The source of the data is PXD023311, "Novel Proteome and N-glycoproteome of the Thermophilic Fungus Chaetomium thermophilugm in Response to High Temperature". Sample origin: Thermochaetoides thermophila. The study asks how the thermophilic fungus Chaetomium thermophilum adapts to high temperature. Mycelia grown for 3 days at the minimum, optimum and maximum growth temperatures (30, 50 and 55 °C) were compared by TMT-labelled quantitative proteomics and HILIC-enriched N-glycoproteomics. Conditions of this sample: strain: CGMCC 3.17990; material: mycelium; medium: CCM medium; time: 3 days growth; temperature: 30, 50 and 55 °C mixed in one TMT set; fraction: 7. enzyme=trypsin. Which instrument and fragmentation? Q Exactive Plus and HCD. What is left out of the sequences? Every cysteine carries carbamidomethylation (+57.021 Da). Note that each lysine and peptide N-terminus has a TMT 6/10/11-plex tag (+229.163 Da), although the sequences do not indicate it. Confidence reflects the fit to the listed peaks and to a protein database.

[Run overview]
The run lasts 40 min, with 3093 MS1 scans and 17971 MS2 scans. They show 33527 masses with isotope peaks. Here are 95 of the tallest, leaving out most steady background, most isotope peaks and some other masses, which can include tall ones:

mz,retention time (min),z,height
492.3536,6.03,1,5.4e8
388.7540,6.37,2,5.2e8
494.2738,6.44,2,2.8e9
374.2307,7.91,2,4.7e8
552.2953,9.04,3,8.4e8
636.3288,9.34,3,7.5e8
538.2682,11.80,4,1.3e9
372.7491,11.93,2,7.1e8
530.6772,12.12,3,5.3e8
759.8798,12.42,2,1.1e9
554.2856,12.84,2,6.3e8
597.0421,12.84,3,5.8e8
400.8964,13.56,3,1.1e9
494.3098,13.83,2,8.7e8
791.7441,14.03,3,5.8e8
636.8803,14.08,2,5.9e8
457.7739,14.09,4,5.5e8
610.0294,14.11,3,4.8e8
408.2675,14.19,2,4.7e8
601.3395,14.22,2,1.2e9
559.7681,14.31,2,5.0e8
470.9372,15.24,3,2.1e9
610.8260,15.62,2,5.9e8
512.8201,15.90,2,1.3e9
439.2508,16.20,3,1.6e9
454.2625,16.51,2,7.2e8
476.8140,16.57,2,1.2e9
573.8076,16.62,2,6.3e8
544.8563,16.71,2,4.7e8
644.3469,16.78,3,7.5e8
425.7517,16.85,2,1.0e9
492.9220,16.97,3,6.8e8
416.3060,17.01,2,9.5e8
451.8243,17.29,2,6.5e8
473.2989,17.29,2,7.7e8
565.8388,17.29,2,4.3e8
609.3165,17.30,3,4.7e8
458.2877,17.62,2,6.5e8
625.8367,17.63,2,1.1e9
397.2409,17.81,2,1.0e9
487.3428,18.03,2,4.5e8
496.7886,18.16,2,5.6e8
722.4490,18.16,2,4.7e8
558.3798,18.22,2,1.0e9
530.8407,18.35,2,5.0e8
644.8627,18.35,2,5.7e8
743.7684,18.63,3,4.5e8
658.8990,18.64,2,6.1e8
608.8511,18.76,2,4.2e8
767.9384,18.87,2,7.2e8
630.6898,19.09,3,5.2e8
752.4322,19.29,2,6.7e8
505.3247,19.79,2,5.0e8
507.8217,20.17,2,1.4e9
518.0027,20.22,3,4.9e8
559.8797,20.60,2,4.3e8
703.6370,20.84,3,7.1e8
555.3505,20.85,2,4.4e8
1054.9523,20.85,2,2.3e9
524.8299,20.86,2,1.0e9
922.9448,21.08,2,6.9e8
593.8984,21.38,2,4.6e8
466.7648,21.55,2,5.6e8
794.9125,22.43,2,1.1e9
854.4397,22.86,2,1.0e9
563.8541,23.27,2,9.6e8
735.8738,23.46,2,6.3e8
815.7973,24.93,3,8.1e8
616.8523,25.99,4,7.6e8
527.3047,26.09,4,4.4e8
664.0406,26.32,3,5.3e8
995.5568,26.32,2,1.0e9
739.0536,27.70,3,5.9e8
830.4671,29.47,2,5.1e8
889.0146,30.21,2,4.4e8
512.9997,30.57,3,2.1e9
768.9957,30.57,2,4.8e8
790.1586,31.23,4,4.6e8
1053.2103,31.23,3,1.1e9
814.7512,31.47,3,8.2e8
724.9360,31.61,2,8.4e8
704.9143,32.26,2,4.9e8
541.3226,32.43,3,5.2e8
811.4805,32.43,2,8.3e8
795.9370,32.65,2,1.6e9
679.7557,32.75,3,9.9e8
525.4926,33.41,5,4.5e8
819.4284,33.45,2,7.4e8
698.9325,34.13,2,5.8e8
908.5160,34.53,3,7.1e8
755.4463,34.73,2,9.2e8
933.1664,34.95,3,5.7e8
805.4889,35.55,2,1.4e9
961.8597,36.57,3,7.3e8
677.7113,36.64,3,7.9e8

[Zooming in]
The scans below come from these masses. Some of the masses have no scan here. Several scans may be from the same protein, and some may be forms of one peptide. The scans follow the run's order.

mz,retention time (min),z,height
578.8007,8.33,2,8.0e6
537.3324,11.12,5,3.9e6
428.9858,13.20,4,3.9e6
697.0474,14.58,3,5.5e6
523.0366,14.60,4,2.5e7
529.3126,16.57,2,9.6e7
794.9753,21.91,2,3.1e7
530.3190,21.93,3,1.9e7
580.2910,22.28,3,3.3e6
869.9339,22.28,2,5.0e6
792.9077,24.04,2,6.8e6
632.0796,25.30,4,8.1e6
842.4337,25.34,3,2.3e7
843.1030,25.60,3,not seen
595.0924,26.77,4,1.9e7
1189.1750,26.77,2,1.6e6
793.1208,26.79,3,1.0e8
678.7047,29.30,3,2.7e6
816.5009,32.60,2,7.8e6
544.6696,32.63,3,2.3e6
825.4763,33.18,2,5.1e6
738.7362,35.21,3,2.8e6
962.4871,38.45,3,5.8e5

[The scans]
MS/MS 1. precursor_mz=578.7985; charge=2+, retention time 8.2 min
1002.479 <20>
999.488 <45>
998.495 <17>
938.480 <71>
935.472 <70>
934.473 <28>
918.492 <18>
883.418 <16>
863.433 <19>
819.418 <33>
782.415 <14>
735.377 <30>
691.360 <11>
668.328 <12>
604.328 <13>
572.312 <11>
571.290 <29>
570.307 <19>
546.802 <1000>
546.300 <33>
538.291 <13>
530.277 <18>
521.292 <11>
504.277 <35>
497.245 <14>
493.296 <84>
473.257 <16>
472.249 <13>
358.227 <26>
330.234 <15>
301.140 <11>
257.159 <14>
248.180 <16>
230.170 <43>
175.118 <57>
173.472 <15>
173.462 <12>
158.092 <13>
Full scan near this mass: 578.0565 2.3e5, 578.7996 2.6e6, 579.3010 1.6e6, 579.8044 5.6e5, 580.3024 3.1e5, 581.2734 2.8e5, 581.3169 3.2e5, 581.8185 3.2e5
Peptide matches:
1. QYM[Oxidation]SQVR (0.90)
From: Actin-related protein 2/3 complex subunit 3 (CTHT_0020780, G0S3F0, Chaetomium thermophilum)
Marked peaks:
| m/z | ion |
|---|---|
| 175.118 | y1+ |
| 358.227 | b1+ |
| 521.292 | b2+ |
| 668.328 | b3+ |
| 883.418 | b5+ |
| 158.092 | y1-NH3+ |
| 257.159 | y2-NH3+ |
| 472.249 | y4-NH3+ |
| 572.312 | y5-CH4SO+ |
| 735.377 | y6-CH4SO+ |
| 604.328 | b3-CH4SO+ |
| 691.360 | b4-CH4SO+ |
| 819.418 | b5-CH4SO+ |
| 918.492 | b6-CH4SO+ |
| 330.234 | a1+ |
| 493.296 | a2+ |
| 546.802 | p-CH4SO++ |
| 230.170 | whole tag |

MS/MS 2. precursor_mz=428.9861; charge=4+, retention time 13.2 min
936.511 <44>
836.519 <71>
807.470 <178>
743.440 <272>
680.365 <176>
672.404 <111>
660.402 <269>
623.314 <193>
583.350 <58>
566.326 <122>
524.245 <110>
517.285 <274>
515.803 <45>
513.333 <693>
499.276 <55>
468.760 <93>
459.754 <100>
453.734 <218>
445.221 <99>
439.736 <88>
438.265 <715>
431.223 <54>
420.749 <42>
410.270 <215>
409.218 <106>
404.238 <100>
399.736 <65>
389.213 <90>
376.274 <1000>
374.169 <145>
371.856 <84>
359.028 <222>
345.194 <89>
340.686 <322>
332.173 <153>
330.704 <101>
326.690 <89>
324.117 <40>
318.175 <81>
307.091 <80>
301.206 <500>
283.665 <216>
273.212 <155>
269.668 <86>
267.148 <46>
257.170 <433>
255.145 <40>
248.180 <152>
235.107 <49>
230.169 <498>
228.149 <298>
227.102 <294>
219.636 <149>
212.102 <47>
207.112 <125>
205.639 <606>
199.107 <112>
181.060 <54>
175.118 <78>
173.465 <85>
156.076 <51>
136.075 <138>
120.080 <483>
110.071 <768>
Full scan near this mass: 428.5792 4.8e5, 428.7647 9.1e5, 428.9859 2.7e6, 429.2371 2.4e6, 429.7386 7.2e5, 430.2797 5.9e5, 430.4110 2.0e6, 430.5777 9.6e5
Peptide matches:
1. AHQNPEFFHK (0.99)
From: Carbonic anhydrase (CTHT_0042540, G0SAJ8, Chaetomium thermophilum)
Marked peaks:
| m/z | ion |
|---|---|
| 376.274 | y1+ |
| 513.333 | y2+ |
| 257.170 | y2++ |
| 660.402 | y3+ |
| 330.704 | y3++ |
| 807.470 | y4+ |
| 404.238 | y4++ |
| 936.511 | y5+ |
| 468.760 | y5++ |
| 517.285 | y6++ |
| 345.194 | y6+++ |
| 301.206 | b1+ |
| 438.265 | b2+ |
| 219.636 | b2++ |
| 566.326 | b3+ |
| 283.665 | b3++ |
| 680.365 | b4+ |
| 340.686 | b4++ |
| 389.213 | b5++ |
| 453.734 | b6++ |
| 459.754 | y5-H2O++ |
| 332.173 | b4-NH3++ |
| 445.221 | b6-NH3++ |
| 273.212 | a1+ |
| 410.270 | a2+ |
| 199.107 | PE-CO internal |
| 212.102 | NP internal |
| 227.102 | PE internal |
| 374.169 | PEF internal |
| 110.071 | imm. H |
| 120.080 | imm. F |
| 230.169 | whole tag |

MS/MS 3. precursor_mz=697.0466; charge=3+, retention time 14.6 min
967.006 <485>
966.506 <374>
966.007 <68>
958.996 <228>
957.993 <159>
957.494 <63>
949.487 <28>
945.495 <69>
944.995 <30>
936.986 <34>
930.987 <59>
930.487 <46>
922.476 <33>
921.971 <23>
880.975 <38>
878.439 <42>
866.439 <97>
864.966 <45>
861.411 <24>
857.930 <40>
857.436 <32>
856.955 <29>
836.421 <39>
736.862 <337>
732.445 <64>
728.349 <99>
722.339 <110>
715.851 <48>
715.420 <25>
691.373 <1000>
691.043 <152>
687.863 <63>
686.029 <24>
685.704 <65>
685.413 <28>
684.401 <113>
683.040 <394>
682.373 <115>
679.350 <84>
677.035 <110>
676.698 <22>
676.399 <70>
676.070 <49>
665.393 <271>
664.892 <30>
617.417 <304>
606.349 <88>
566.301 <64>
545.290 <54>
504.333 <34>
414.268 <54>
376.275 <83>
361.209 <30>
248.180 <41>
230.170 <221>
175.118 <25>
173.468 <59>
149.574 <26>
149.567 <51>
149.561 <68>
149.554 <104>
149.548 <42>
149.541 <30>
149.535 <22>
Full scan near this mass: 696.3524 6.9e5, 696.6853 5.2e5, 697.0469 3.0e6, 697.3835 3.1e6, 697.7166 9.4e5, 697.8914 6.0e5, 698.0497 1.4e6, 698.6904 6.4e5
Peptide matches:
1. MTMERPRPEDLQK (0.99)
From: Prohibitin-like protein (CTHT_0006590, G0RYG3, Chaetomium thermophilum)
Marked peaks:
| m/z | ion |
|---|---|
| 376.275 | y1+ |
| 504.333 | y2+ |
| 617.417 | y3+ |
| 732.445 | y4+ |
| 606.349 | y8++ |
| 684.401 | y9++ |
| 864.966 | y12++ |
| 361.209 | b1+ |
| 722.339 | b4+ |
| 878.439 | b5+ |
| 566.301 | b7++ |
| 679.350 | b9++ |
| 736.862 | b10++ |
| 857.436 | b12++ |
| 715.420 | y4-NH3+ |
| 861.411 | b5-NH3+ |
| 728.349 | b10-NH3++ |
| 691.043 | p-H2O+++ |
| 691.373 | p-NH3+++ |
| 230.170 | whole tag |
| 857.930 | b12++ iso1 |

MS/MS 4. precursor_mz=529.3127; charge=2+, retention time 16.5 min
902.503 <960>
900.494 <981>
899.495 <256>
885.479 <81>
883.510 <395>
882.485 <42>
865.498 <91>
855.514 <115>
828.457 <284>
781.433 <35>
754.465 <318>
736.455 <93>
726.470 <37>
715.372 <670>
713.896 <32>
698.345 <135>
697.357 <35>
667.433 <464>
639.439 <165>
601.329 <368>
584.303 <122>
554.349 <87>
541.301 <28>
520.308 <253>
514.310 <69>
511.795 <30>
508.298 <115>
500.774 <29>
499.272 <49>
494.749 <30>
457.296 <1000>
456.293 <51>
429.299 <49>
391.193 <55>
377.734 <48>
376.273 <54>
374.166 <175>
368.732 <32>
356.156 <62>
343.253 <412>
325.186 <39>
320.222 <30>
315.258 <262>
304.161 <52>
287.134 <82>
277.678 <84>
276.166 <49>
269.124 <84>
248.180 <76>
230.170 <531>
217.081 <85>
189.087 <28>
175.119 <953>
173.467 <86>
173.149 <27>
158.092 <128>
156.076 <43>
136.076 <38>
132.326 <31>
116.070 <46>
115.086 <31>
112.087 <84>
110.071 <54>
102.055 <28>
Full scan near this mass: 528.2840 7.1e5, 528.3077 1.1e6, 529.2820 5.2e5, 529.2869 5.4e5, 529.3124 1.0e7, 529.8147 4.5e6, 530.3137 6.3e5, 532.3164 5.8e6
Peptide matches:
1. INPLSER (0.99)
From: Prohibitin-like protein (CTHT_0006590, G0RYG3, Chaetomium thermophilum)
Marked peaks:
| m/z | ion |
|---|---|
| 175.119 | y1+ |
| 304.161 | y2+ |
| 391.193 | y3+ |
| 601.329 | y5+ |
| 715.372 | y6+ |
| 343.253 | b1+ |
| 457.296 | b2+ |
| 554.349 | b3+ |
| 667.433 | b4+ |
| 754.465 | b5+ |
| 883.510 | b6+ |
| 158.092 | y1-NH3+ |
| 287.134 | y2-NH3+ |
| 374.166 | y3-NH3+ |
| 584.303 | y5-NH3+ |
| 697.357 | y6-H2O+ |
| 698.345 | y6-NH3+ |
| 736.455 | b5-H2O+ |
| 865.498 | b6-H2O+ |
| 315.258 | a1+ |
| 429.299 | a2+ |
| 639.439 | a4+ |
| 726.470 | a5+ |
| 855.514 | a6+ |
| 520.308 | p-H2O++ |
| 189.087 | SE-CO internal |
| 217.081 | SE internal |
| 325.186 | NPL internal |
| 102.055 | imm. E |
| 112.087 | imm. R-NH3 |
| 230.170 | whole tag |

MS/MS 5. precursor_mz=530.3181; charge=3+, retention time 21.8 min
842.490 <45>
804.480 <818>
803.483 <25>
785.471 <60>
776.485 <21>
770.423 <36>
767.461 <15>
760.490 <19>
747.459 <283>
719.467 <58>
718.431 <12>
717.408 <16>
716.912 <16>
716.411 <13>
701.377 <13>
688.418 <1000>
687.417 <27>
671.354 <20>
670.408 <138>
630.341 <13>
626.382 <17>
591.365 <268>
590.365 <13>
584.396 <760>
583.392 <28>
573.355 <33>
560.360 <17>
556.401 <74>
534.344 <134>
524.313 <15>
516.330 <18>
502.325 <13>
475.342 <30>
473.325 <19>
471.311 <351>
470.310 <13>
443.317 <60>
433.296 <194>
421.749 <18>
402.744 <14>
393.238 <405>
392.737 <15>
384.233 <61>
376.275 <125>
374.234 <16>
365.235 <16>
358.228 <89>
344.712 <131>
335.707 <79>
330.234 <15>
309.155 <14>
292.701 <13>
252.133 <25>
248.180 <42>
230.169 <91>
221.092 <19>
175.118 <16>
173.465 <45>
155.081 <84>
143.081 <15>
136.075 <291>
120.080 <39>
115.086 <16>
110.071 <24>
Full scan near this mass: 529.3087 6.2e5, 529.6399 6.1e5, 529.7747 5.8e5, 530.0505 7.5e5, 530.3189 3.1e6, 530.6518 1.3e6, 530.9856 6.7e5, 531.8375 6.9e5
Peptide matches:
1. GALLYGPPGTGK (0.99)
From: 26S proteasome regulatory subunit 7 homolog (CTHT_0054470, G0SBR1, Chaetomium thermophilum)
Marked peaks:
| m/z | ion |
|---|---|
| 376.275 | y1+ |
| 433.296 | y2+ |
| 534.344 | y3+ |
| 591.365 | y4+ |
| 688.418 | y5+ |
| 344.712 | y5++ |
| 785.471 | y6+ |
| 393.238 | y6++ |
| 842.490 | y7+ |
| 421.749 | y7++ |
| 358.228 | b2+ |
| 471.311 | b3+ |
| 584.396 | b4+ |
| 747.459 | b5+ |
| 804.480 | b6+ |
| 516.330 | y3-H2O+ |
| 573.355 | y4-H2O+ |
| 670.408 | y5-H2O+ |
| 335.707 | y5-H2O++ |
| 767.461 | y6-H2O+ |
| 384.233 | y6-H2O++ |
| 330.234 | a2+ |
| 443.317 | a3+ |
| 556.401 | a4+ |
| 719.467 | a5+ |
| 776.485 | a6+ |
| 524.313 | p-H2O+++ |
| 155.081 | GP internal |
| 221.092 | YG internal |
| 252.133 | GPP internal |
| 309.155 | GPPG internal |
| 136.075 | imm. Y |
| 230.169 | whole tag |

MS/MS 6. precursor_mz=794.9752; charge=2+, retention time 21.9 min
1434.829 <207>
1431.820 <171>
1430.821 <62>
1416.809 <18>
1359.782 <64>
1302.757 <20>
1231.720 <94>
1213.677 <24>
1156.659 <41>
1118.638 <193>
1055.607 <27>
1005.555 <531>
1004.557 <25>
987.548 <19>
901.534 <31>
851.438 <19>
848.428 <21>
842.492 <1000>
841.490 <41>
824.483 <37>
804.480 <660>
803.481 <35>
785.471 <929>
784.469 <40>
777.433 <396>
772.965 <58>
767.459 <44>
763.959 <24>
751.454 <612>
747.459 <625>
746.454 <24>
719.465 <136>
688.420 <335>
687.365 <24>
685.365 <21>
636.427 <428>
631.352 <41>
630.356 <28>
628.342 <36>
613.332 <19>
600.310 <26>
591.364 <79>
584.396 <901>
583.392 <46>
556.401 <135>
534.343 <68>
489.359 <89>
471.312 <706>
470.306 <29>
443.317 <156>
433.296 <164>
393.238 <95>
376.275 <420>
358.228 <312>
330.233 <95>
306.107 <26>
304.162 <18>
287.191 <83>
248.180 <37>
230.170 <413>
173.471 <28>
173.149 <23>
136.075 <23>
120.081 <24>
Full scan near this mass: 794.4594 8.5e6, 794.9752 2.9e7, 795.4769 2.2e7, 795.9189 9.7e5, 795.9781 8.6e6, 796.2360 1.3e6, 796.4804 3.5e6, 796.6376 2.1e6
Same neutral mass as scan 5, in a different charge state and at about the same time. Recurring here: that scan's y1+, y2+, y3+, y4+, y5+, y6+, y6++ and y7+.
Peptide matches:
1. GALLYGPPGTGK (0.99)
From: 26S proteasome regulatory subunit 7 homolog (CTHT_0054470, G0SBR1, Chaetomium thermophilum)
Marked peaks:
| m/z | ion |
|---|---|
| 376.275 | y1+ |
| 433.296 | y2+ |
| 534.343 | y3+ |
| 591.364 | y4+ |
| 688.420 | y5+ |
| 785.471 | y6+ |
| 393.238 | y6++ |
| 842.492 | y7+ |
| 1005.555 | y8+ |
| 1118.638 | y9+ |
| 1231.720 | y10+ |
| 1302.757 | y11+ |
| 287.191 | b1+ |
| 358.228 | b2+ |
| 471.312 | b3+ |
| 584.396 | b4+ |
| 747.459 | b5+ |
| 804.480 | b6+ |
| 901.534 | b7+ |
| 1055.607 | b9+ |
| 1156.659 | b10+ |
| 1213.677 | b11+ |
| 767.459 | y6-H2O+ |
| 824.483 | y7-H2O+ |
| 987.548 | y8-H2O+ |
| 330.233 | a2+ |
| 443.317 | a3+ |
| 556.401 | a4+ |
| 719.465 | a5+ |
| 136.075 | imm. Y |
| 230.170 | whole tag |

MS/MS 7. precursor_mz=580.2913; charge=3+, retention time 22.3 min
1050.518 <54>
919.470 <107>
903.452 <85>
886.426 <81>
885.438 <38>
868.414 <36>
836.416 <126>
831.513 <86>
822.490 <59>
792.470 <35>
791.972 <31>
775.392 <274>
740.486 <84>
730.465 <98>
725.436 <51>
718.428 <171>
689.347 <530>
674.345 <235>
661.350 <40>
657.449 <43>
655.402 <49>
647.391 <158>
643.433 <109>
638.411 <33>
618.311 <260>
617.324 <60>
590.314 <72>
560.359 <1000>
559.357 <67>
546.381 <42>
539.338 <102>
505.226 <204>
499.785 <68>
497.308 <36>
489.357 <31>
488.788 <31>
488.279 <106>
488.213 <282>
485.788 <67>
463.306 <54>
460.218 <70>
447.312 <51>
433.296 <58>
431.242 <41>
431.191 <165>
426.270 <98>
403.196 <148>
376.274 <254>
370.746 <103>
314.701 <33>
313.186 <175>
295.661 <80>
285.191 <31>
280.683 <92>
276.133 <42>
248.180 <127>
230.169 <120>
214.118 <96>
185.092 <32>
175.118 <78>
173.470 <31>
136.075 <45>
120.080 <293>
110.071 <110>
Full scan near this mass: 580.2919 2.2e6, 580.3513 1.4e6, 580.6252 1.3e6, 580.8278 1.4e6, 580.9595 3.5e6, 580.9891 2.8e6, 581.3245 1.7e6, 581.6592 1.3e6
Peptide matches:
1. DCIAFQTGEALER (0.99)
From: Clavaminate synthase-like protein (CTHT_0054980, G0SBW0, Chaetomium thermophilum)
Marked peaks:
| m/z | ion |
|---|---|
| 175.118 | y1+ |
| 488.279 | y4+ |
| 617.324 | y5+ |
| 674.345 | y6+ |
| 775.392 | y7+ |
| 903.452 | y8+ |
| 1050.518 | y9+ |
| 505.226 | b2+ |
| 618.311 | b3+ |
| 689.347 | b4+ |
| 836.416 | b5+ |
| 885.438 | y8-H2O+ |
| 886.426 | y8-NH3+ |
| 590.314 | a3+ |
| 661.350 | a4+ |
| 120.080 | imm. F |
| 230.169 | whole tag |

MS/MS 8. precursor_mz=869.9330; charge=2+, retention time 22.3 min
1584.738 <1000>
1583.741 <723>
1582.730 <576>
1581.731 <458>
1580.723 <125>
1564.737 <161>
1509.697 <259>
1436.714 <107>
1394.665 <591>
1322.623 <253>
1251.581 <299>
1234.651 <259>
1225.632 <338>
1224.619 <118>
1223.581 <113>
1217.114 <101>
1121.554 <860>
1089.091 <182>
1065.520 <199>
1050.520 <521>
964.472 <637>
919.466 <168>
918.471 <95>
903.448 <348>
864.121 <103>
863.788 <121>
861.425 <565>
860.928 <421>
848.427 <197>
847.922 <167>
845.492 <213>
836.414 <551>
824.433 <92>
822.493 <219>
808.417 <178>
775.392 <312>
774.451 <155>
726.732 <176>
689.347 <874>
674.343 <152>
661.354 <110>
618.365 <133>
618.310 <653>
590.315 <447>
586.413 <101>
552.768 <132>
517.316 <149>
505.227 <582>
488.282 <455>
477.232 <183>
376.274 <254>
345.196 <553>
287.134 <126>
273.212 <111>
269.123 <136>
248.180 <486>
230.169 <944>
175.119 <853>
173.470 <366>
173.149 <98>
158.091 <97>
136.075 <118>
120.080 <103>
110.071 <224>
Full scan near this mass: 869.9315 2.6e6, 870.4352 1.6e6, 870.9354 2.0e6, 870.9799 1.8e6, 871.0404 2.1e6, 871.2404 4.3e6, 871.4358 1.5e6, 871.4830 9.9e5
The same neutral mass as scan 7, at another charge and at about the same time. Recurring here: that scan's b4+, b5+, y1+, y4+, y6+, y7+, y8+ and y9+.
Peptide matches:
1. DCIAFQTGEALER (0.99)
From: Clavaminate synthase-like protein (CTHT_0054980, G0SBW0, Chaetomium thermophilum)
Marked peaks:
| m/z | ion |
|---|---|
| 175.119 | y1+ |
| 488.282 | y4+ |
| 674.343 | y6+ |
| 775.392 | y7+ |
| 903.448 | y8+ |
| 1050.520 | y9+ |
| 1121.554 | y10+ |
| 1394.665 | y12+ |
| 345.196 | b1+ |
| 505.227 | b2+ |
| 618.310 | b3+ |
| 689.347 | b4+ |
| 836.414 | b5+ |
| 964.472 | b6+ |
| 1065.520 | b7+ |
| 1251.581 | b9+ |
| 1322.623 | b10+ |
| 1564.737 | b12+ |
| 158.091 | y1-NH3+ |
| 287.134 | y2-NH3+ |
| 552.768 | y10-NH3++ |
| 477.232 | a2+ |
| 590.315 | a3+ |
| 661.354 | a4+ |
| 808.417 | a5+ |
| 1223.581 | a9+ |
| 860.928 | p-H2O++ |
| 861.425 | p-NH3++ |
| 120.080 | imm. F |
| 230.169 | whole tag |

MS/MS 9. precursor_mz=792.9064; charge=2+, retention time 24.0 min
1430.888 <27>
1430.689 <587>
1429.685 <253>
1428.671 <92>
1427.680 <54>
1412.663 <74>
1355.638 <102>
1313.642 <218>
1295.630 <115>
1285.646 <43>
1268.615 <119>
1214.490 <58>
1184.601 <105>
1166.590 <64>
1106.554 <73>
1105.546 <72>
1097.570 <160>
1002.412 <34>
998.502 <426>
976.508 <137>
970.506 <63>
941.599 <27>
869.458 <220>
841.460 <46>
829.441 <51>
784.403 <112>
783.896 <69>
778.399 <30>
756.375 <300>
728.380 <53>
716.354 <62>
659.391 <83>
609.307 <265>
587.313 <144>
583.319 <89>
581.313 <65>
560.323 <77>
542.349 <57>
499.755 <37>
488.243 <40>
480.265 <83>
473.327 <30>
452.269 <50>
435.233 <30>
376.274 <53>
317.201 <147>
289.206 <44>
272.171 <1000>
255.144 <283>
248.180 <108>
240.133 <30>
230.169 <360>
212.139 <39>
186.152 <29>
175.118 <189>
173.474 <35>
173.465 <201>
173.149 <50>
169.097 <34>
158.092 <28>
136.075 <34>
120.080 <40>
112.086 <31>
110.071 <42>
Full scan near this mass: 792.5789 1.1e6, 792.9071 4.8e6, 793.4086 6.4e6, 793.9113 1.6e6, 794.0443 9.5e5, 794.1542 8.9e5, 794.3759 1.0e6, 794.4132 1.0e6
Peptide matches:
1. SYEFIEVSEPR (0.99)
From: Probable enoyl-CoA hydratase, mitochondrial (CTHT_0070770, G0SFG9, Chaetomium thermophilum)
Marked peaks:
| m/z | ion |
|---|---|
| 175.118 | y1+ |
| 272.171 | y2+ |
| 488.243 | y4+ |
| 587.313 | y5+ |
| 716.354 | y6+ |
| 829.441 | y7+ |
| 976.508 | y8+ |
| 1105.546 | y9+ |
| 1268.615 | y10+ |
| 317.201 | b1+ |
| 480.265 | b2+ |
| 609.307 | b3+ |
| 756.375 | b4+ |
| 869.458 | b5+ |
| 998.502 | b6+ |
| 1097.570 | b7+ |
| 1184.601 | b8+ |
| 1313.642 | b9+ |
| 158.092 | y1-NH3+ |
| 255.144 | y2-NH3+ |
| 1166.590 | b8-H2O+ |
| 1295.630 | b9-H2O+ |
| 289.206 | a1+ |
| 452.269 | a2+ |
| 581.313 | a3+ |
| 728.380 | a4+ |
| 841.460 | a5+ |
| 970.506 | a6+ |
| 1285.646 | a9+ |
| 783.896 | p-H2O++ |
| 112.086 | imm. R-NH3 |
| 120.080 | imm. F |
| 136.075 | imm. Y |
| 230.169 | whole tag |
| 784.403 | p-H2O++ iso1 |
| 1106.554 | y9+ iso1 |

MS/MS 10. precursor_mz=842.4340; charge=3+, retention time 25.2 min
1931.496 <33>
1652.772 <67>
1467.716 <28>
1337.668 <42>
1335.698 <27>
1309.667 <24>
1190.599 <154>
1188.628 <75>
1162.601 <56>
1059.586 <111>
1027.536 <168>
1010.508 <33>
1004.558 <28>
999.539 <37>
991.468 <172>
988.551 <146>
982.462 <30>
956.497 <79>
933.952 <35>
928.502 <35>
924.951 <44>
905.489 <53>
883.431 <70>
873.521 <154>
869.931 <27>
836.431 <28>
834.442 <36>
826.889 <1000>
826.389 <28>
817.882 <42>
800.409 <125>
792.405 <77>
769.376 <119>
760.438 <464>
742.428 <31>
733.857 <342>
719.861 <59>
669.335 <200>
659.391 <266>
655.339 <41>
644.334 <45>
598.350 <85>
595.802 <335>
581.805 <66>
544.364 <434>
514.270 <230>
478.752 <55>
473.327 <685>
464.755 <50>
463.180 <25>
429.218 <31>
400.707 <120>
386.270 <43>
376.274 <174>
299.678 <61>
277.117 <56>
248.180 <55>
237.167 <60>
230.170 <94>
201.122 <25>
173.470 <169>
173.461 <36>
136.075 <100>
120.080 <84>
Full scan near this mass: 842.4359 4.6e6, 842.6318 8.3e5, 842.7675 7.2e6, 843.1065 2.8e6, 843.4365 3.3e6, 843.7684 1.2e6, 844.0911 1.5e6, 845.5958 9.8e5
Peptide matches:
1. RPDSDGVAYFEADITDAPK (0.99)
From: Sterol-4-alpha-carboxylate 3-dehydrogenase ERG26, decarboxylating (CTHT_0009530, G0S0C5, Chaetomium thermophilum)
Marked peaks:
| m/z | ion |
|---|---|
| 376.274 | y1+ |
| 473.327 | y2+ |
| 237.167 | y2++ |
| 544.364 | y3+ |
| 659.391 | y4+ |
| 760.438 | y5+ |
| 873.521 | y6+ |
| 988.551 | y7+ |
| 1059.586 | y8+ |
| 1188.628 | y9+ |
| 1335.698 | y10+ |
| 386.270 | b1+ |
| 598.350 | b3+ |
| 299.678 | b3++ |
| 800.409 | b5+ |
| 400.707 | b5++ |
| 429.218 | b6++ |
| 956.497 | b7+ |
| 478.752 | b7++ |
| 1027.536 | b8+ |
| 514.270 | b8++ |
| 1190.599 | b9+ |
| 595.802 | b9++ |
| 1337.668 | b10+ |
| 669.335 | b10++ |
| 733.857 | b11++ |
| 769.376 | b12++ |
| 1652.772 | b13+ |
| 826.889 | b13++ |
| 883.431 | b14++ |
| 933.952 | b15++ |
| 991.468 | b16++ |
| 742.428 | y5-H2O+ |
| 1010.508 | b8-NH3+ |
| 817.882 | b13-H2O++ |
| 924.951 | b15-H2O++ |
| 982.462 | b16-H2O++ |
| 928.502 | a7+ |
| 999.539 | a8+ |
| 1162.601 | a9+ |
| 1309.667 | a10+ |
| 836.431 | p-H2O+++ |
| 277.117 | FE internal |
| 463.180 | FEAD internal |
| 120.080 | imm. F |
| 136.075 | imm. Y |
| 230.170 | whole tag |

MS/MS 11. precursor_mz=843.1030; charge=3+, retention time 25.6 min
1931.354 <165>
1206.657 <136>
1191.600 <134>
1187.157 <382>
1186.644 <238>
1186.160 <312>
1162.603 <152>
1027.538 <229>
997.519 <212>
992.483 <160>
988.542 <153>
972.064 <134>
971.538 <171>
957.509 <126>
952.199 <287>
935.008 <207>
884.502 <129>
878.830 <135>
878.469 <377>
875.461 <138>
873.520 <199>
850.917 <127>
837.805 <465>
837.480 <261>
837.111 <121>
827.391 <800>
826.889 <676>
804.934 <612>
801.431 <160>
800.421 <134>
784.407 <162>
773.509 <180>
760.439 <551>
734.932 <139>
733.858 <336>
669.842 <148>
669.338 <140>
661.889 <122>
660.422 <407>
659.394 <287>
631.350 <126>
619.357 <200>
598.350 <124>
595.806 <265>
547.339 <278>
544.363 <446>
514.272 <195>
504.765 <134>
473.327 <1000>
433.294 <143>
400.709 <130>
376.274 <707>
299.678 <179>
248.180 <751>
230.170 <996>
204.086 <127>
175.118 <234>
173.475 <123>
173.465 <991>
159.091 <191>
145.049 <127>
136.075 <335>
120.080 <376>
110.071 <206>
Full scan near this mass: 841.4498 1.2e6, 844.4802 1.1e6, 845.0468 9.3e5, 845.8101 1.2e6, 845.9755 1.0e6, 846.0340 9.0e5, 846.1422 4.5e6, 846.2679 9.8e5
Peptide matches:
1. RPDSDGVAYFEADITDAPK isolated at M+2 (0.99)
From: Sterol-4-alpha-carboxylate 3-dehydrogenase ERG26, decarboxylating (CTHT_0009530, G0S0C5, Chaetomium thermophilum)
Marked peaks:
| m/z | ion |
|---|---|
| 376.274 | y1+ |
| 473.327 | y2+ |
| 544.363 | y3+ |
| 659.394 | y4+ |
| 760.439 | y5+ |
| 873.520 | y6+ |
| 988.542 | y7+ |
| 598.350 | b3+ |
| 299.678 | b3++ |
| 800.421 | b5+ |
| 400.709 | b5++ |
| 1027.538 | b8+ |
| 514.272 | b8++ |
| 595.806 | b9++ |
| 669.338 | b10++ |
| 733.858 | b11++ |
| 826.889 | b13++ |
| 971.538 | y7-NH3+ |
| 120.080 | imm. F |
| 136.075 | imm. Y |
| 230.170 | whole tag |
| 669.842 | b10++ iso1 |
| 801.431 | b5+ iso1 |
| 827.391 | b13++ iso1 |

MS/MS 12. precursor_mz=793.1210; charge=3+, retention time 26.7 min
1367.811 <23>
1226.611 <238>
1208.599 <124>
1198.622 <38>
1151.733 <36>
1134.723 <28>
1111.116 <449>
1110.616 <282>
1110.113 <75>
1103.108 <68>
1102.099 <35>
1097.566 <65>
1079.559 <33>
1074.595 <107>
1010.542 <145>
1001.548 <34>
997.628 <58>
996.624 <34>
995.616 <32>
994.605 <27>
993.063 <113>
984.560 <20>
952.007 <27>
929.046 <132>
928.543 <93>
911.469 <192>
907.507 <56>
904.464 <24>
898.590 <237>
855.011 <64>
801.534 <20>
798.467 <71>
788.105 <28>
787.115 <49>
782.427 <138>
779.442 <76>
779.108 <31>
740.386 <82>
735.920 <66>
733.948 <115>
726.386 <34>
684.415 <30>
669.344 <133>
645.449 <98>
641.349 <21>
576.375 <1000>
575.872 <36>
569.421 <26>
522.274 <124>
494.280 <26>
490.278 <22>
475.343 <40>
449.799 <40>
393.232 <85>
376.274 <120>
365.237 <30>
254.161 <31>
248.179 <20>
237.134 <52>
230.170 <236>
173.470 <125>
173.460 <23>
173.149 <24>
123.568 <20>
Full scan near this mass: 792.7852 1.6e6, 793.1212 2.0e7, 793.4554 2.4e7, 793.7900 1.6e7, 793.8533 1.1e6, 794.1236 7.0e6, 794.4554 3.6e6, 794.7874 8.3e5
Peptide matches:
1. YEFIEVSEPRPGVGLVK (0.99)
From: Probable enoyl-CoA hydratase, mitochondrial (CTHT_0070770, G0SFG9, Chaetomium thermophilum)
Marked peaks:
| m/z | ion |
|---|---|
| 376.274 | y1+ |
| 475.343 | y2+ |
| 645.449 | y4+ |
| 801.534 | y6+ |
| 898.590 | y7+ |
| 449.799 | y7++ |
| 1151.733 | y9+ |
| 576.375 | y9++ |
| 1367.811 | y11+ |
| 684.415 | y11++ |
| 733.948 | y12++ |
| 798.467 | y13++ |
| 855.011 | y14++ |
| 928.543 | y15++ |
| 993.063 | y16++ |
| 393.232 | b1+ |
| 522.274 | b2+ |
| 669.344 | b3+ |
| 782.427 | b4+ |
| 911.469 | b5+ |
| 1010.542 | b6+ |
| 1097.566 | b7+ |
| 1226.611 | b8+ |
| 740.386 | b10++ |
| 952.007 | b15++ |
| 1001.548 | b16++ |
| 1134.723 | y9-NH3+ |
| 984.560 | y16-NH3++ |
| 1079.559 | b7-H2O+ |
| 1208.599 | b8-H2O+ |
| 365.237 | a1+ |
| 494.280 | a2+ |
| 641.349 | a3+ |
| 1198.622 | a8+ |
| 787.115 | p-H2O+++ |
| 254.161 | PR internal |
| 230.170 | whole tag |
| 929.046 | y15++ iso1 |

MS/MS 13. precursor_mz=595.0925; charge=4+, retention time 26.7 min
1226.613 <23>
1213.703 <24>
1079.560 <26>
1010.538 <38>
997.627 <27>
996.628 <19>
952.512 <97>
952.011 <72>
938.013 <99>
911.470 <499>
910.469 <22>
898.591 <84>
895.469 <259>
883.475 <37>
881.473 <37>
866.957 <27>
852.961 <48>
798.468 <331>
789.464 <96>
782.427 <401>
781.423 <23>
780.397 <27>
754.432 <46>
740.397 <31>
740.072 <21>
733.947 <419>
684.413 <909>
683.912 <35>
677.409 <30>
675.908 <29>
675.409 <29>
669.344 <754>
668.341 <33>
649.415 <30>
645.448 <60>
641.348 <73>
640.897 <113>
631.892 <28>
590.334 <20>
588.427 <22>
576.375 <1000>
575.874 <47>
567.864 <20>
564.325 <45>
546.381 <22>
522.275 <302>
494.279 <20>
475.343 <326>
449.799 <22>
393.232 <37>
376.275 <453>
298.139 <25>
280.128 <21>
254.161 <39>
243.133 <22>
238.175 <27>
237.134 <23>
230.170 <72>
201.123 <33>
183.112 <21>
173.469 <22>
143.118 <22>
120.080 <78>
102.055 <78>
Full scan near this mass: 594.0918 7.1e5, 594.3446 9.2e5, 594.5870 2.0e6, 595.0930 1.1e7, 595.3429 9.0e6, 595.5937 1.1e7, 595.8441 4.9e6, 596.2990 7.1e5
The same neutral mass as scan 12, in a different charge state and at about the same time. Shared peaks include that scan's y2+, y4+, y7+, y7++, y9++, y11++, y12++ and y13++.
Peptide matches:
1. YEFIEVSEPRPGVGLVK (0.99)
From: Probable enoyl-CoA hydratase, mitochondrial (CTHT_0070770, G0SFG9, Chaetomium thermophilum)
Marked peaks:
| m/z | ion |
|---|---|
| 376.275 | y1+ |
| 475.343 | y2+ |
| 238.175 | y2++ |
| 588.427 | y3+ |
| 645.448 | y4+ |
| 898.591 | y7+ |
| 449.799 | y7++ |
| 576.375 | y9++ |
| 640.897 | y10++ |
| 684.413 | y11++ |
| 733.947 | y12++ |
| 798.468 | y13++ |
| 393.232 | b1+ |
| 522.275 | b2+ |
| 669.344 | b3+ |
| 782.427 | b4+ |
| 911.470 | b5+ |
| 1010.538 | b6+ |
| 1226.613 | b8+ |
| 866.957 | b13++ |
| 895.469 | b14++ |
| 952.011 | b15++ |
| 567.864 | y9-NH3++ |
| 631.892 | y10-H2O++ |
| 675.409 | y11-H2O++ |
| 789.464 | y13-H2O++ |
| 1079.560 | b7-H2O+ |
| 780.397 | b11-NH3++ |
| 494.279 | a2+ |
| 641.348 | a3+ |
| 754.432 | a4+ |
| 883.475 | a5+ |
| 243.133 | IE internal |
| 254.161 | PR internal |
| 564.325 | PRPGVG internal |
| 102.055 | imm. E |
| 120.080 | imm. F |
| 230.170 | whole tag |
| 675.908 | y11-H2O++ iso1 |
| 952.512 | b15++ iso1 |

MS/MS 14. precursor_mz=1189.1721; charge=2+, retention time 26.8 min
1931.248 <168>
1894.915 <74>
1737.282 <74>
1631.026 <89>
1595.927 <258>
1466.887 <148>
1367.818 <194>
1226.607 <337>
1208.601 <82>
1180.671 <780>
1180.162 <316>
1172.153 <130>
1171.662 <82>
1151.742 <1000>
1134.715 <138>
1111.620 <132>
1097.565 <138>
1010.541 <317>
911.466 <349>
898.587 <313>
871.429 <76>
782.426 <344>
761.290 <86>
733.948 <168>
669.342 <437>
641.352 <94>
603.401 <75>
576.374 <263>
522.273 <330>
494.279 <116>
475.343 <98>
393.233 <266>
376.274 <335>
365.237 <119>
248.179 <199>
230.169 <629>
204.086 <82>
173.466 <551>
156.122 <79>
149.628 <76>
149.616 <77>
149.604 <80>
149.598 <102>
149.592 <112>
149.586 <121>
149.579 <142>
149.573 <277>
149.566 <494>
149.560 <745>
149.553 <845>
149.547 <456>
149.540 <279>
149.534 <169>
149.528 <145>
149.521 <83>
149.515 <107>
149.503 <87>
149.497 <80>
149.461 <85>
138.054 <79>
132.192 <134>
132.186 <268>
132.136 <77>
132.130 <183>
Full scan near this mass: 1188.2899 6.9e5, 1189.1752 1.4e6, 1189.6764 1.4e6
The same neutral mass as scan 13, in a different charge state and at about the same time. Shared peaks include that scan's b5+, b6+, b8+, y1+, y2+, y7+, y9++ and y12++.
Peptide matches:
1. YEFIEVSEPRPGVGLVK (0.99)
From: Probable enoyl-CoA hydratase, mitochondrial (CTHT_0070770, G0SFG9, Chaetomium thermophilum)
Marked peaks:
| m/z | ion |
|---|---|
| 376.274 | y1+ |
| 475.343 | y2+ |
| 898.587 | y7+ |
| 1151.742 | y9+ |
| 576.374 | y9++ |
| 1367.818 | y11+ |
| 1466.887 | y12+ |
| 733.948 | y12++ |
| 1595.927 | y13+ |
| 393.233 | b1+ |
| 522.273 | b2+ |
| 669.342 | b3+ |
| 782.426 | b4+ |
| 911.466 | b5+ |
| 1010.541 | b6+ |
| 1097.565 | b7+ |
| 1226.607 | b8+ |
| 1134.715 | y9-NH3+ |
| 1208.601 | b8-H2O+ |
| 365.237 | a1+ |
| 494.279 | a2+ |
| 641.352 | a3+ |
| 1180.162 | p-H2O++ |
| 1180.671 | p-NH3++ |
| 230.169 | whole tag |

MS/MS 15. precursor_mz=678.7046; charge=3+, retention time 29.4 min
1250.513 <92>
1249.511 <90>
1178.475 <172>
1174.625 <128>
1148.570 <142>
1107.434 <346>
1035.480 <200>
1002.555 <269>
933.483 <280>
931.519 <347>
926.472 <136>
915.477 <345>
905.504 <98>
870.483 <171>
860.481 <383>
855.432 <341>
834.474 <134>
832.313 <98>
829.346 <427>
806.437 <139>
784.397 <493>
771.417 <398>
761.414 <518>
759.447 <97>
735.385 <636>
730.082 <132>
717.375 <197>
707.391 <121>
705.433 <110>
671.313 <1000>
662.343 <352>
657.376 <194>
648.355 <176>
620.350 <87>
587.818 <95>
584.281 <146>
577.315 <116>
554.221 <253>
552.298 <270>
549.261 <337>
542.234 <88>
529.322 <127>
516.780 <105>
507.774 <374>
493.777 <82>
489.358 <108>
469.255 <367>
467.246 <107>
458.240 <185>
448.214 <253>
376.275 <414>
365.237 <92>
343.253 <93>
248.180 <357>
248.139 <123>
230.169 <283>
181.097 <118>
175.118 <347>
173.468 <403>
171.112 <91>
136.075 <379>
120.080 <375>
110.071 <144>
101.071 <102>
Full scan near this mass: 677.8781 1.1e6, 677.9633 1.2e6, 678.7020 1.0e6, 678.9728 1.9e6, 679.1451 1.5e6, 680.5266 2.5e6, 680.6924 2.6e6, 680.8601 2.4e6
Peptide matches:
1. AFQ[Deamidated]ASPTVAAVVLTGSER (0.95)
From: Probable enoyl-CoA hydratase, mitochondrial (CTHT_0070770, G0SFG9, Chaetomium thermophilum)
Marked peaks:
| m/z | ion |
|---|---|
| 175.118 | y1+ |
| 448.214 | y4+ |
| 549.261 | y5+ |
| 662.343 | y6+ |
| 761.414 | y7+ |
| 860.481 | y8+ |
| 931.519 | y9+ |
| 1002.555 | y10+ |
| 577.315 | b3+ |
| 648.355 | b4+ |
| 735.385 | b5+ |
| 933.483 | b7+ |
| 1174.625 | b10+ |
| 717.375 | b5-H2O+ |
| 915.477 | b7-H2O+ |
| 707.391 | a5+ |
| 120.080 | imm. F |
| 230.169 | whole tag |

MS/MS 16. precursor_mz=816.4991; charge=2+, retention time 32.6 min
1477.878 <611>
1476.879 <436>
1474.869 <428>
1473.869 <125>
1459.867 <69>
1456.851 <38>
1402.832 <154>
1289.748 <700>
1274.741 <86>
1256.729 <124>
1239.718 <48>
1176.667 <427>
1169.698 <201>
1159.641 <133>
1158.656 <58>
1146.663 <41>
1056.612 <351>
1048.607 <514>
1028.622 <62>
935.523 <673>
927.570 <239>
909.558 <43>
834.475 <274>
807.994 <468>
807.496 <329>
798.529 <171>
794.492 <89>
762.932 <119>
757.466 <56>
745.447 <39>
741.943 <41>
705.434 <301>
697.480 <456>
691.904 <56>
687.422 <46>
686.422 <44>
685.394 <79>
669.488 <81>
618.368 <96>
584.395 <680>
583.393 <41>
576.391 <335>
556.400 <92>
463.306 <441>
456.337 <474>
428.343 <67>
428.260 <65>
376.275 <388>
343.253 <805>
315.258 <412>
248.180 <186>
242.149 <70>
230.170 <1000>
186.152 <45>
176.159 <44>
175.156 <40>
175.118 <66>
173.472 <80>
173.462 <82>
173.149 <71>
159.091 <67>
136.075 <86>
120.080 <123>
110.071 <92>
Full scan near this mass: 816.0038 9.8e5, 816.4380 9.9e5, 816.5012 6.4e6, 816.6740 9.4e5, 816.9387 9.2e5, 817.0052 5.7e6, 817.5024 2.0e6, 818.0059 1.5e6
Peptide matches:
1. ILQLTEELSK (0.99)
From: FHA domain-containing protein (CTHT_0004180, G0RZU1, Chaetomium thermophilum)
Marked peaks:
| m/z | ion |
|---|---|
| 376.275 | y1+ |
| 463.306 | y2+ |
| 576.391 | y3+ |
| 705.434 | y4+ |
| 834.475 | y5+ |
| 935.523 | y6+ |
| 1048.607 | y7+ |
| 1176.667 | y8+ |
| 1289.748 | y9+ |
| 343.253 | b1+ |
| 456.337 | b2+ |
| 584.395 | b3+ |
| 697.480 | b4+ |
| 798.529 | b5+ |
| 927.570 | b6+ |
| 1056.612 | b7+ |
| 1169.698 | b8+ |
| 1256.729 | b9+ |
| 687.422 | y4-H2O+ |
| 1158.656 | y8-H2O+ |
| 1159.641 | y8-NH3+ |
| 909.558 | b6-H2O+ |
| 315.258 | a1+ |
| 428.343 | a2+ |
| 556.400 | a3+ |
| 669.488 | a4+ |
| 1028.622 | a7+ |
| 807.496 | p-H2O++ |
| 807.994 | p-NH3++ |
| 242.149 | LQ internal |
| 230.170 | whole tag |

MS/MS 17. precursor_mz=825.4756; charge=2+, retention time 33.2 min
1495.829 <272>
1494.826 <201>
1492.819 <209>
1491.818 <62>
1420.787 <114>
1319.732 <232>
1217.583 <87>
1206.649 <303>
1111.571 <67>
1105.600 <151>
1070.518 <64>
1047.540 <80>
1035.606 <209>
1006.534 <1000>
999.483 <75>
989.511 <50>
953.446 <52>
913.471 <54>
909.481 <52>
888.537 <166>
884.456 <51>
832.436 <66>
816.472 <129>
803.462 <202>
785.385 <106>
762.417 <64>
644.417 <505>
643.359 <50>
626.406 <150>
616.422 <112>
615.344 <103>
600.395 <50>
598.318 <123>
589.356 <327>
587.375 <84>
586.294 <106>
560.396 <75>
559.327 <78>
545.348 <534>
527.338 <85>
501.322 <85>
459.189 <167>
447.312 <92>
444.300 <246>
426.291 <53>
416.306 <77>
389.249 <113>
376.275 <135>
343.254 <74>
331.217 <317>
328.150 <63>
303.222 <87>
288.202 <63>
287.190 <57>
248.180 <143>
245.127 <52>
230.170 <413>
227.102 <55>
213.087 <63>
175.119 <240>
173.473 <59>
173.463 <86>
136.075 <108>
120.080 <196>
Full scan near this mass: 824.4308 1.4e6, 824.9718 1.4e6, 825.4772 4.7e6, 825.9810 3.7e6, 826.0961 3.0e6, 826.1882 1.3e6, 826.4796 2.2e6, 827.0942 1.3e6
Peptide matches:
1. TITVPFFPETLR (0.99)
From: FHA domain-containing protein (CTHT_0004180, G0RZU1, Chaetomium thermophilum)
Marked peaks:
| m/z | ion |
|---|---|
| 175.119 | y1+ |
| 288.202 | y2+ |
| 389.249 | y3+ |
| 615.344 | y5+ |
| 762.417 | y6+ |
| 909.481 | y7+ |
| 1006.534 | y8+ |
| 1105.600 | y9+ |
| 1206.649 | y10+ |
| 1319.732 | y11+ |
| 331.217 | b1+ |
| 444.300 | b2+ |
| 545.348 | b3+ |
| 644.417 | b4+ |
| 888.537 | b6+ |
| 1035.606 | b7+ |
| 598.318 | y5-NH3+ |
| 989.511 | y8-NH3+ |
| 426.291 | b2-H2O+ |
| 527.338 | b3-H2O+ |
| 626.406 | b4-H2O+ |
| 303.222 | a1+ |
| 416.306 | a2+ |
| 616.422 | a4+ |
| 816.472 | p-H2O++ |
| 227.102 | PE internal |
| 245.127 | PF internal |
| 328.150 | PET internal |
| 120.080 | imm. F |
| 230.170 | whole tag |

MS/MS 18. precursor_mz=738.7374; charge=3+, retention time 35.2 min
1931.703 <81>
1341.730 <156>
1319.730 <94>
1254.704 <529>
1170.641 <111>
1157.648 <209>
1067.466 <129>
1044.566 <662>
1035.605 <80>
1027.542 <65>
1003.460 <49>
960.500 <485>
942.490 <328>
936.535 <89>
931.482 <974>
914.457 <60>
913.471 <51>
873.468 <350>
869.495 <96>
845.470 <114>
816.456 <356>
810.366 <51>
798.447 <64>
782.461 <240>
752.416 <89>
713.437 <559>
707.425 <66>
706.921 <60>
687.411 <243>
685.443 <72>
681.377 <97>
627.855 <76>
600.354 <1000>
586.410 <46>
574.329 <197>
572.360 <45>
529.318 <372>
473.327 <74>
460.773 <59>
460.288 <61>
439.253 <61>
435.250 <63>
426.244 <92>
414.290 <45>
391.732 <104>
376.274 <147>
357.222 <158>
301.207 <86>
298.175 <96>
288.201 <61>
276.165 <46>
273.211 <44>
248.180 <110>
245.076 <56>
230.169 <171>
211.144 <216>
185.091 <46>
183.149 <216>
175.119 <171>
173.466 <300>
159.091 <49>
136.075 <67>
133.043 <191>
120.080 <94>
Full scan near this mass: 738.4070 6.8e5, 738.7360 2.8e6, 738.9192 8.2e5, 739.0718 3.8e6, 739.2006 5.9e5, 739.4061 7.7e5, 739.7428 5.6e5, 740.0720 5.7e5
Peptide matches:
1. ALN[Deamidated]ALCSPLIDELNTALR (0.99)
From: Probable enoyl-CoA hydratase, mitochondrial (CTHT_0070770, G0SFG9, Chaetomium thermophilum)
Marked peaks:
| m/z | ion |
|---|---|
| 175.119 | y1+ |
| 288.201 | y2+ |
| 460.288 | y4+ |
| 574.329 | y5+ |
| 687.411 | y6+ |
| 816.456 | y7+ |
| 931.482 | y8+ |
| 1044.566 | y9+ |
| 1157.648 | y10+ |
| 1254.704 | y11+ |
| 627.855 | y11++ |
| 1341.730 | y12+ |
| 301.207 | b1+ |
| 414.290 | b2+ |
| 529.318 | b3+ |
| 600.354 | b4+ |
| 713.437 | b5+ |
| 873.468 | b6+ |
| 960.500 | b7+ |
| 1170.641 | b9+ |
| 798.447 | y7-H2O+ |
| 913.471 | y8-H2O+ |
| 914.457 | y8-NH3+ |
| 1027.542 | y9-NH3+ |
| 942.490 | b7-H2O+ |
| 273.211 | a1+ |
| 572.360 | a4+ |
| 685.443 | a5+ |
| 845.470 | a6+ |
| 183.149 | PL-CO internal |
| 185.091 | SP internal |
| 211.144 | PL internal |
| 245.076 | DE internal |
| 298.175 | SPL internal |
| 439.253 | PLID internal |
| 681.377 | PLIDEL internal |
| 133.043 | imm. C(cam) |
| 230.169 | whole tag |

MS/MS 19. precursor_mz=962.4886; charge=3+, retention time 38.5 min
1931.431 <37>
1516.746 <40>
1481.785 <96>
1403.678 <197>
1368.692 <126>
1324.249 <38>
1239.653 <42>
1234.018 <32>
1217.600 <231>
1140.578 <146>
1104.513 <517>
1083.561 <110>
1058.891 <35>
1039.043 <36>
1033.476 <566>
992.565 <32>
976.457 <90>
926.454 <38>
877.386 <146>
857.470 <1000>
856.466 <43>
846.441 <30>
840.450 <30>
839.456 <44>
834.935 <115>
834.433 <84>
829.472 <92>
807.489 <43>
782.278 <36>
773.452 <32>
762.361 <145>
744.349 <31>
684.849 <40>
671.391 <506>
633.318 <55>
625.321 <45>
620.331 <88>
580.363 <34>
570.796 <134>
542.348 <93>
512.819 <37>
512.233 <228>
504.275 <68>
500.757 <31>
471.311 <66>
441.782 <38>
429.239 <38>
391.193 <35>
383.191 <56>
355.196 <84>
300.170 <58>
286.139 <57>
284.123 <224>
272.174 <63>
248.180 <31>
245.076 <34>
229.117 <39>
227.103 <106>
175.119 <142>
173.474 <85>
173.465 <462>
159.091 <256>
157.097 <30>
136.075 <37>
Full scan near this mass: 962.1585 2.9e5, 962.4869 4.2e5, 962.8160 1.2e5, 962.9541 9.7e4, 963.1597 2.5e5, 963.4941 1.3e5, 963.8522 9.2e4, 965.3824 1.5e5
Peptide matches:
1. AVAAEWPEGVEIWLAGVDEELTDR isolated at M+1 (0.99)
From: uracil phosphoribosyltransferase (CTHT_0026710, G0S6M2, Chaetomium thermophilum)
Marked peaks:
| m/z | ion |
|---|---|
| 175.119 | y1+ |
| 391.193 | y3+ |
| 504.275 | y4+ |
| 633.318 | y5+ |
| 762.361 | y6+ |
| 877.386 | y7+ |
| 976.457 | y8+ |
| 1033.476 | y9+ |
| 1104.513 | y10+ |
| 1217.600 | y11+ |
| 1403.678 | y12+ |
| 1516.746 | y13+ |
| 471.311 | b3+ |
| 542.348 | b4+ |
| 671.391 | b5+ |
| 857.470 | b6+ |
| 1083.561 | b8+ |
| 1140.578 | b9+ |
| 1239.653 | b10+ |
| 1368.692 | b11+ |
| 1481.785 | b12+ |
| 744.349 | y6-H2O+ |
| 839.456 | b6-H2O+ |
| 829.472 | a6+ |
| 157.097 | GV internal |
| 227.103 | PE internal |
| 229.117 | VE internal |
| 245.076 | DE internal |
| 272.174 | IW-CO internal |
| 284.123 | PEG internal |
| 286.139 | EGV internal |
| 300.170 | IW internal |
| 383.191 | PEGV internal |
| 512.233 | PEGVE internal |
| 625.321 | PEGVEI internal |
| 159.091 | imm. W |

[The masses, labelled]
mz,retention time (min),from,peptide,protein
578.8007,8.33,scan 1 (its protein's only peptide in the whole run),QYM[Oxidation]SQVR,Actin-related protein 2/3 complex subunit 3 (G0S3F0) (rests on one peptide)
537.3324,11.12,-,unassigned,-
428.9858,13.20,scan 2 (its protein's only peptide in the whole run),AHQNPEFFHK,Carbonic anhydrase (G0SAJ8) (rests on one peptide)
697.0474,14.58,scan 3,MTMERPRPEDLQK,Prohibitin-like protein (G0RYG3)
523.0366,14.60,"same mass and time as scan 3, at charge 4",MTMERPRPEDLQK,Prohibitin-like protein (G0RYG3)
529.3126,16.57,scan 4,INPLSER,Prohibitin-like protein (G0RYG3)
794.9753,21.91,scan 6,GALLYGPPGTGK,26S proteasome regulatory subunit 7 homolog (G0SBR1)
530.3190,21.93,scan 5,GALLYGPPGTGK,26S proteasome regulatory subunit 7 homolog (G0SBR1)
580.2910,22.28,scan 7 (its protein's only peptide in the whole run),DCIAFQTGEALER,Clavaminate synthase-like protein (G0SBW0) (rests on one peptide)
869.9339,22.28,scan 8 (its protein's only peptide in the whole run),DCIAFQTGEALER,Clavaminate synthase-like protein (G0SBW0) (rests on one peptide)
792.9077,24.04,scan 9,SYEFIEVSEPR,"Probable enoyl-CoA hydratase, mitochondrial (G0SFG9)"
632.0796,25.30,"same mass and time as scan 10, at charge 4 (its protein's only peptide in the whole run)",RPDSDGVAYFEADITDAPK,"Sterol-4-alpha-carboxylate 3-dehydrogenase ERG26, decarboxylating (G0S0C5) (rests on one peptide)"
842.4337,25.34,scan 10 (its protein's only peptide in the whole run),RPDSDGVAYFEADITDAPK,"Sterol-4-alpha-carboxylate 3-dehydrogenase ERG26, decarboxylating (G0S0C5) (rests on one peptide)"
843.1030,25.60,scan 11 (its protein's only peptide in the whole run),RPDSDGVAYFEADITDAPK isolated at M+2,"Sterol-4-alpha-carboxylate 3-dehydrogenase ERG26, decarboxylating (G0S0C5) (rests on one peptide)"
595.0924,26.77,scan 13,YEFIEVSEPRPGVGLVK,"Probable enoyl-CoA hydratase, mitochondrial (G0SFG9)"
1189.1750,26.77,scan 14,YEFIEVSEPRPGVGLVK,"Probable enoyl-CoA hydratase, mitochondrial (G0SFG9)"
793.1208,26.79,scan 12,YEFIEVSEPRPGVGLVK,"Probable enoyl-CoA hydratase, mitochondrial (G0SFG9)"
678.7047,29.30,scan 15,AFQ[Deamidated]ASPTVAAVVLTGSER,"Probable enoyl-CoA hydratase, mitochondrial (G0SFG9)"
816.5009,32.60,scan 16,ILQLTEELSK,FHA domain-containing protein (G0RZU1)
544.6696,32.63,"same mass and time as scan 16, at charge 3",ILQLTEELSK,FHA domain-containing protein (G0RZU1)
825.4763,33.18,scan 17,TITVPFFPETLR,FHA domain-containing protein (G0RZU1)
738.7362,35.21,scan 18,ALN[Deamidated]ALCSPLIDELNTALR,"Probable enoyl-CoA hydratase, mitochondrial (G0SFG9)"
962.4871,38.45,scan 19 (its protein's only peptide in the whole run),AVAAEWPEGVEIWLAGVDEELTDR isolated at M+1,uracil phosphoribosyltransferase (G0S6M2) (rests on one peptide)

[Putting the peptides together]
- Scans 3 and 4: 2 peptides of Prohibitin-like protein (CTHT_0006590, G0RYG3, Chaetomium thermophilum). These scans cover residues 31-43 and 114-120 of its 361 residues.
- Scans 9, 12, 13, 14, 15 and 18: 4 peptides of Probable enoyl-CoA hydratase, mitochondrial (CTHT_0070770, G0SFG9, Chaetomium thermophilum). These scans cover residues 34-51 and 57-92 of its 292 residues.
- Scans 16 and 17: 2 peptides of FHA domain-containing protein (CTHT_0004180, G0RZU1, Chaetomium thermophilum). These scans cover residues 186-197 and 504-513 of its 845 residues.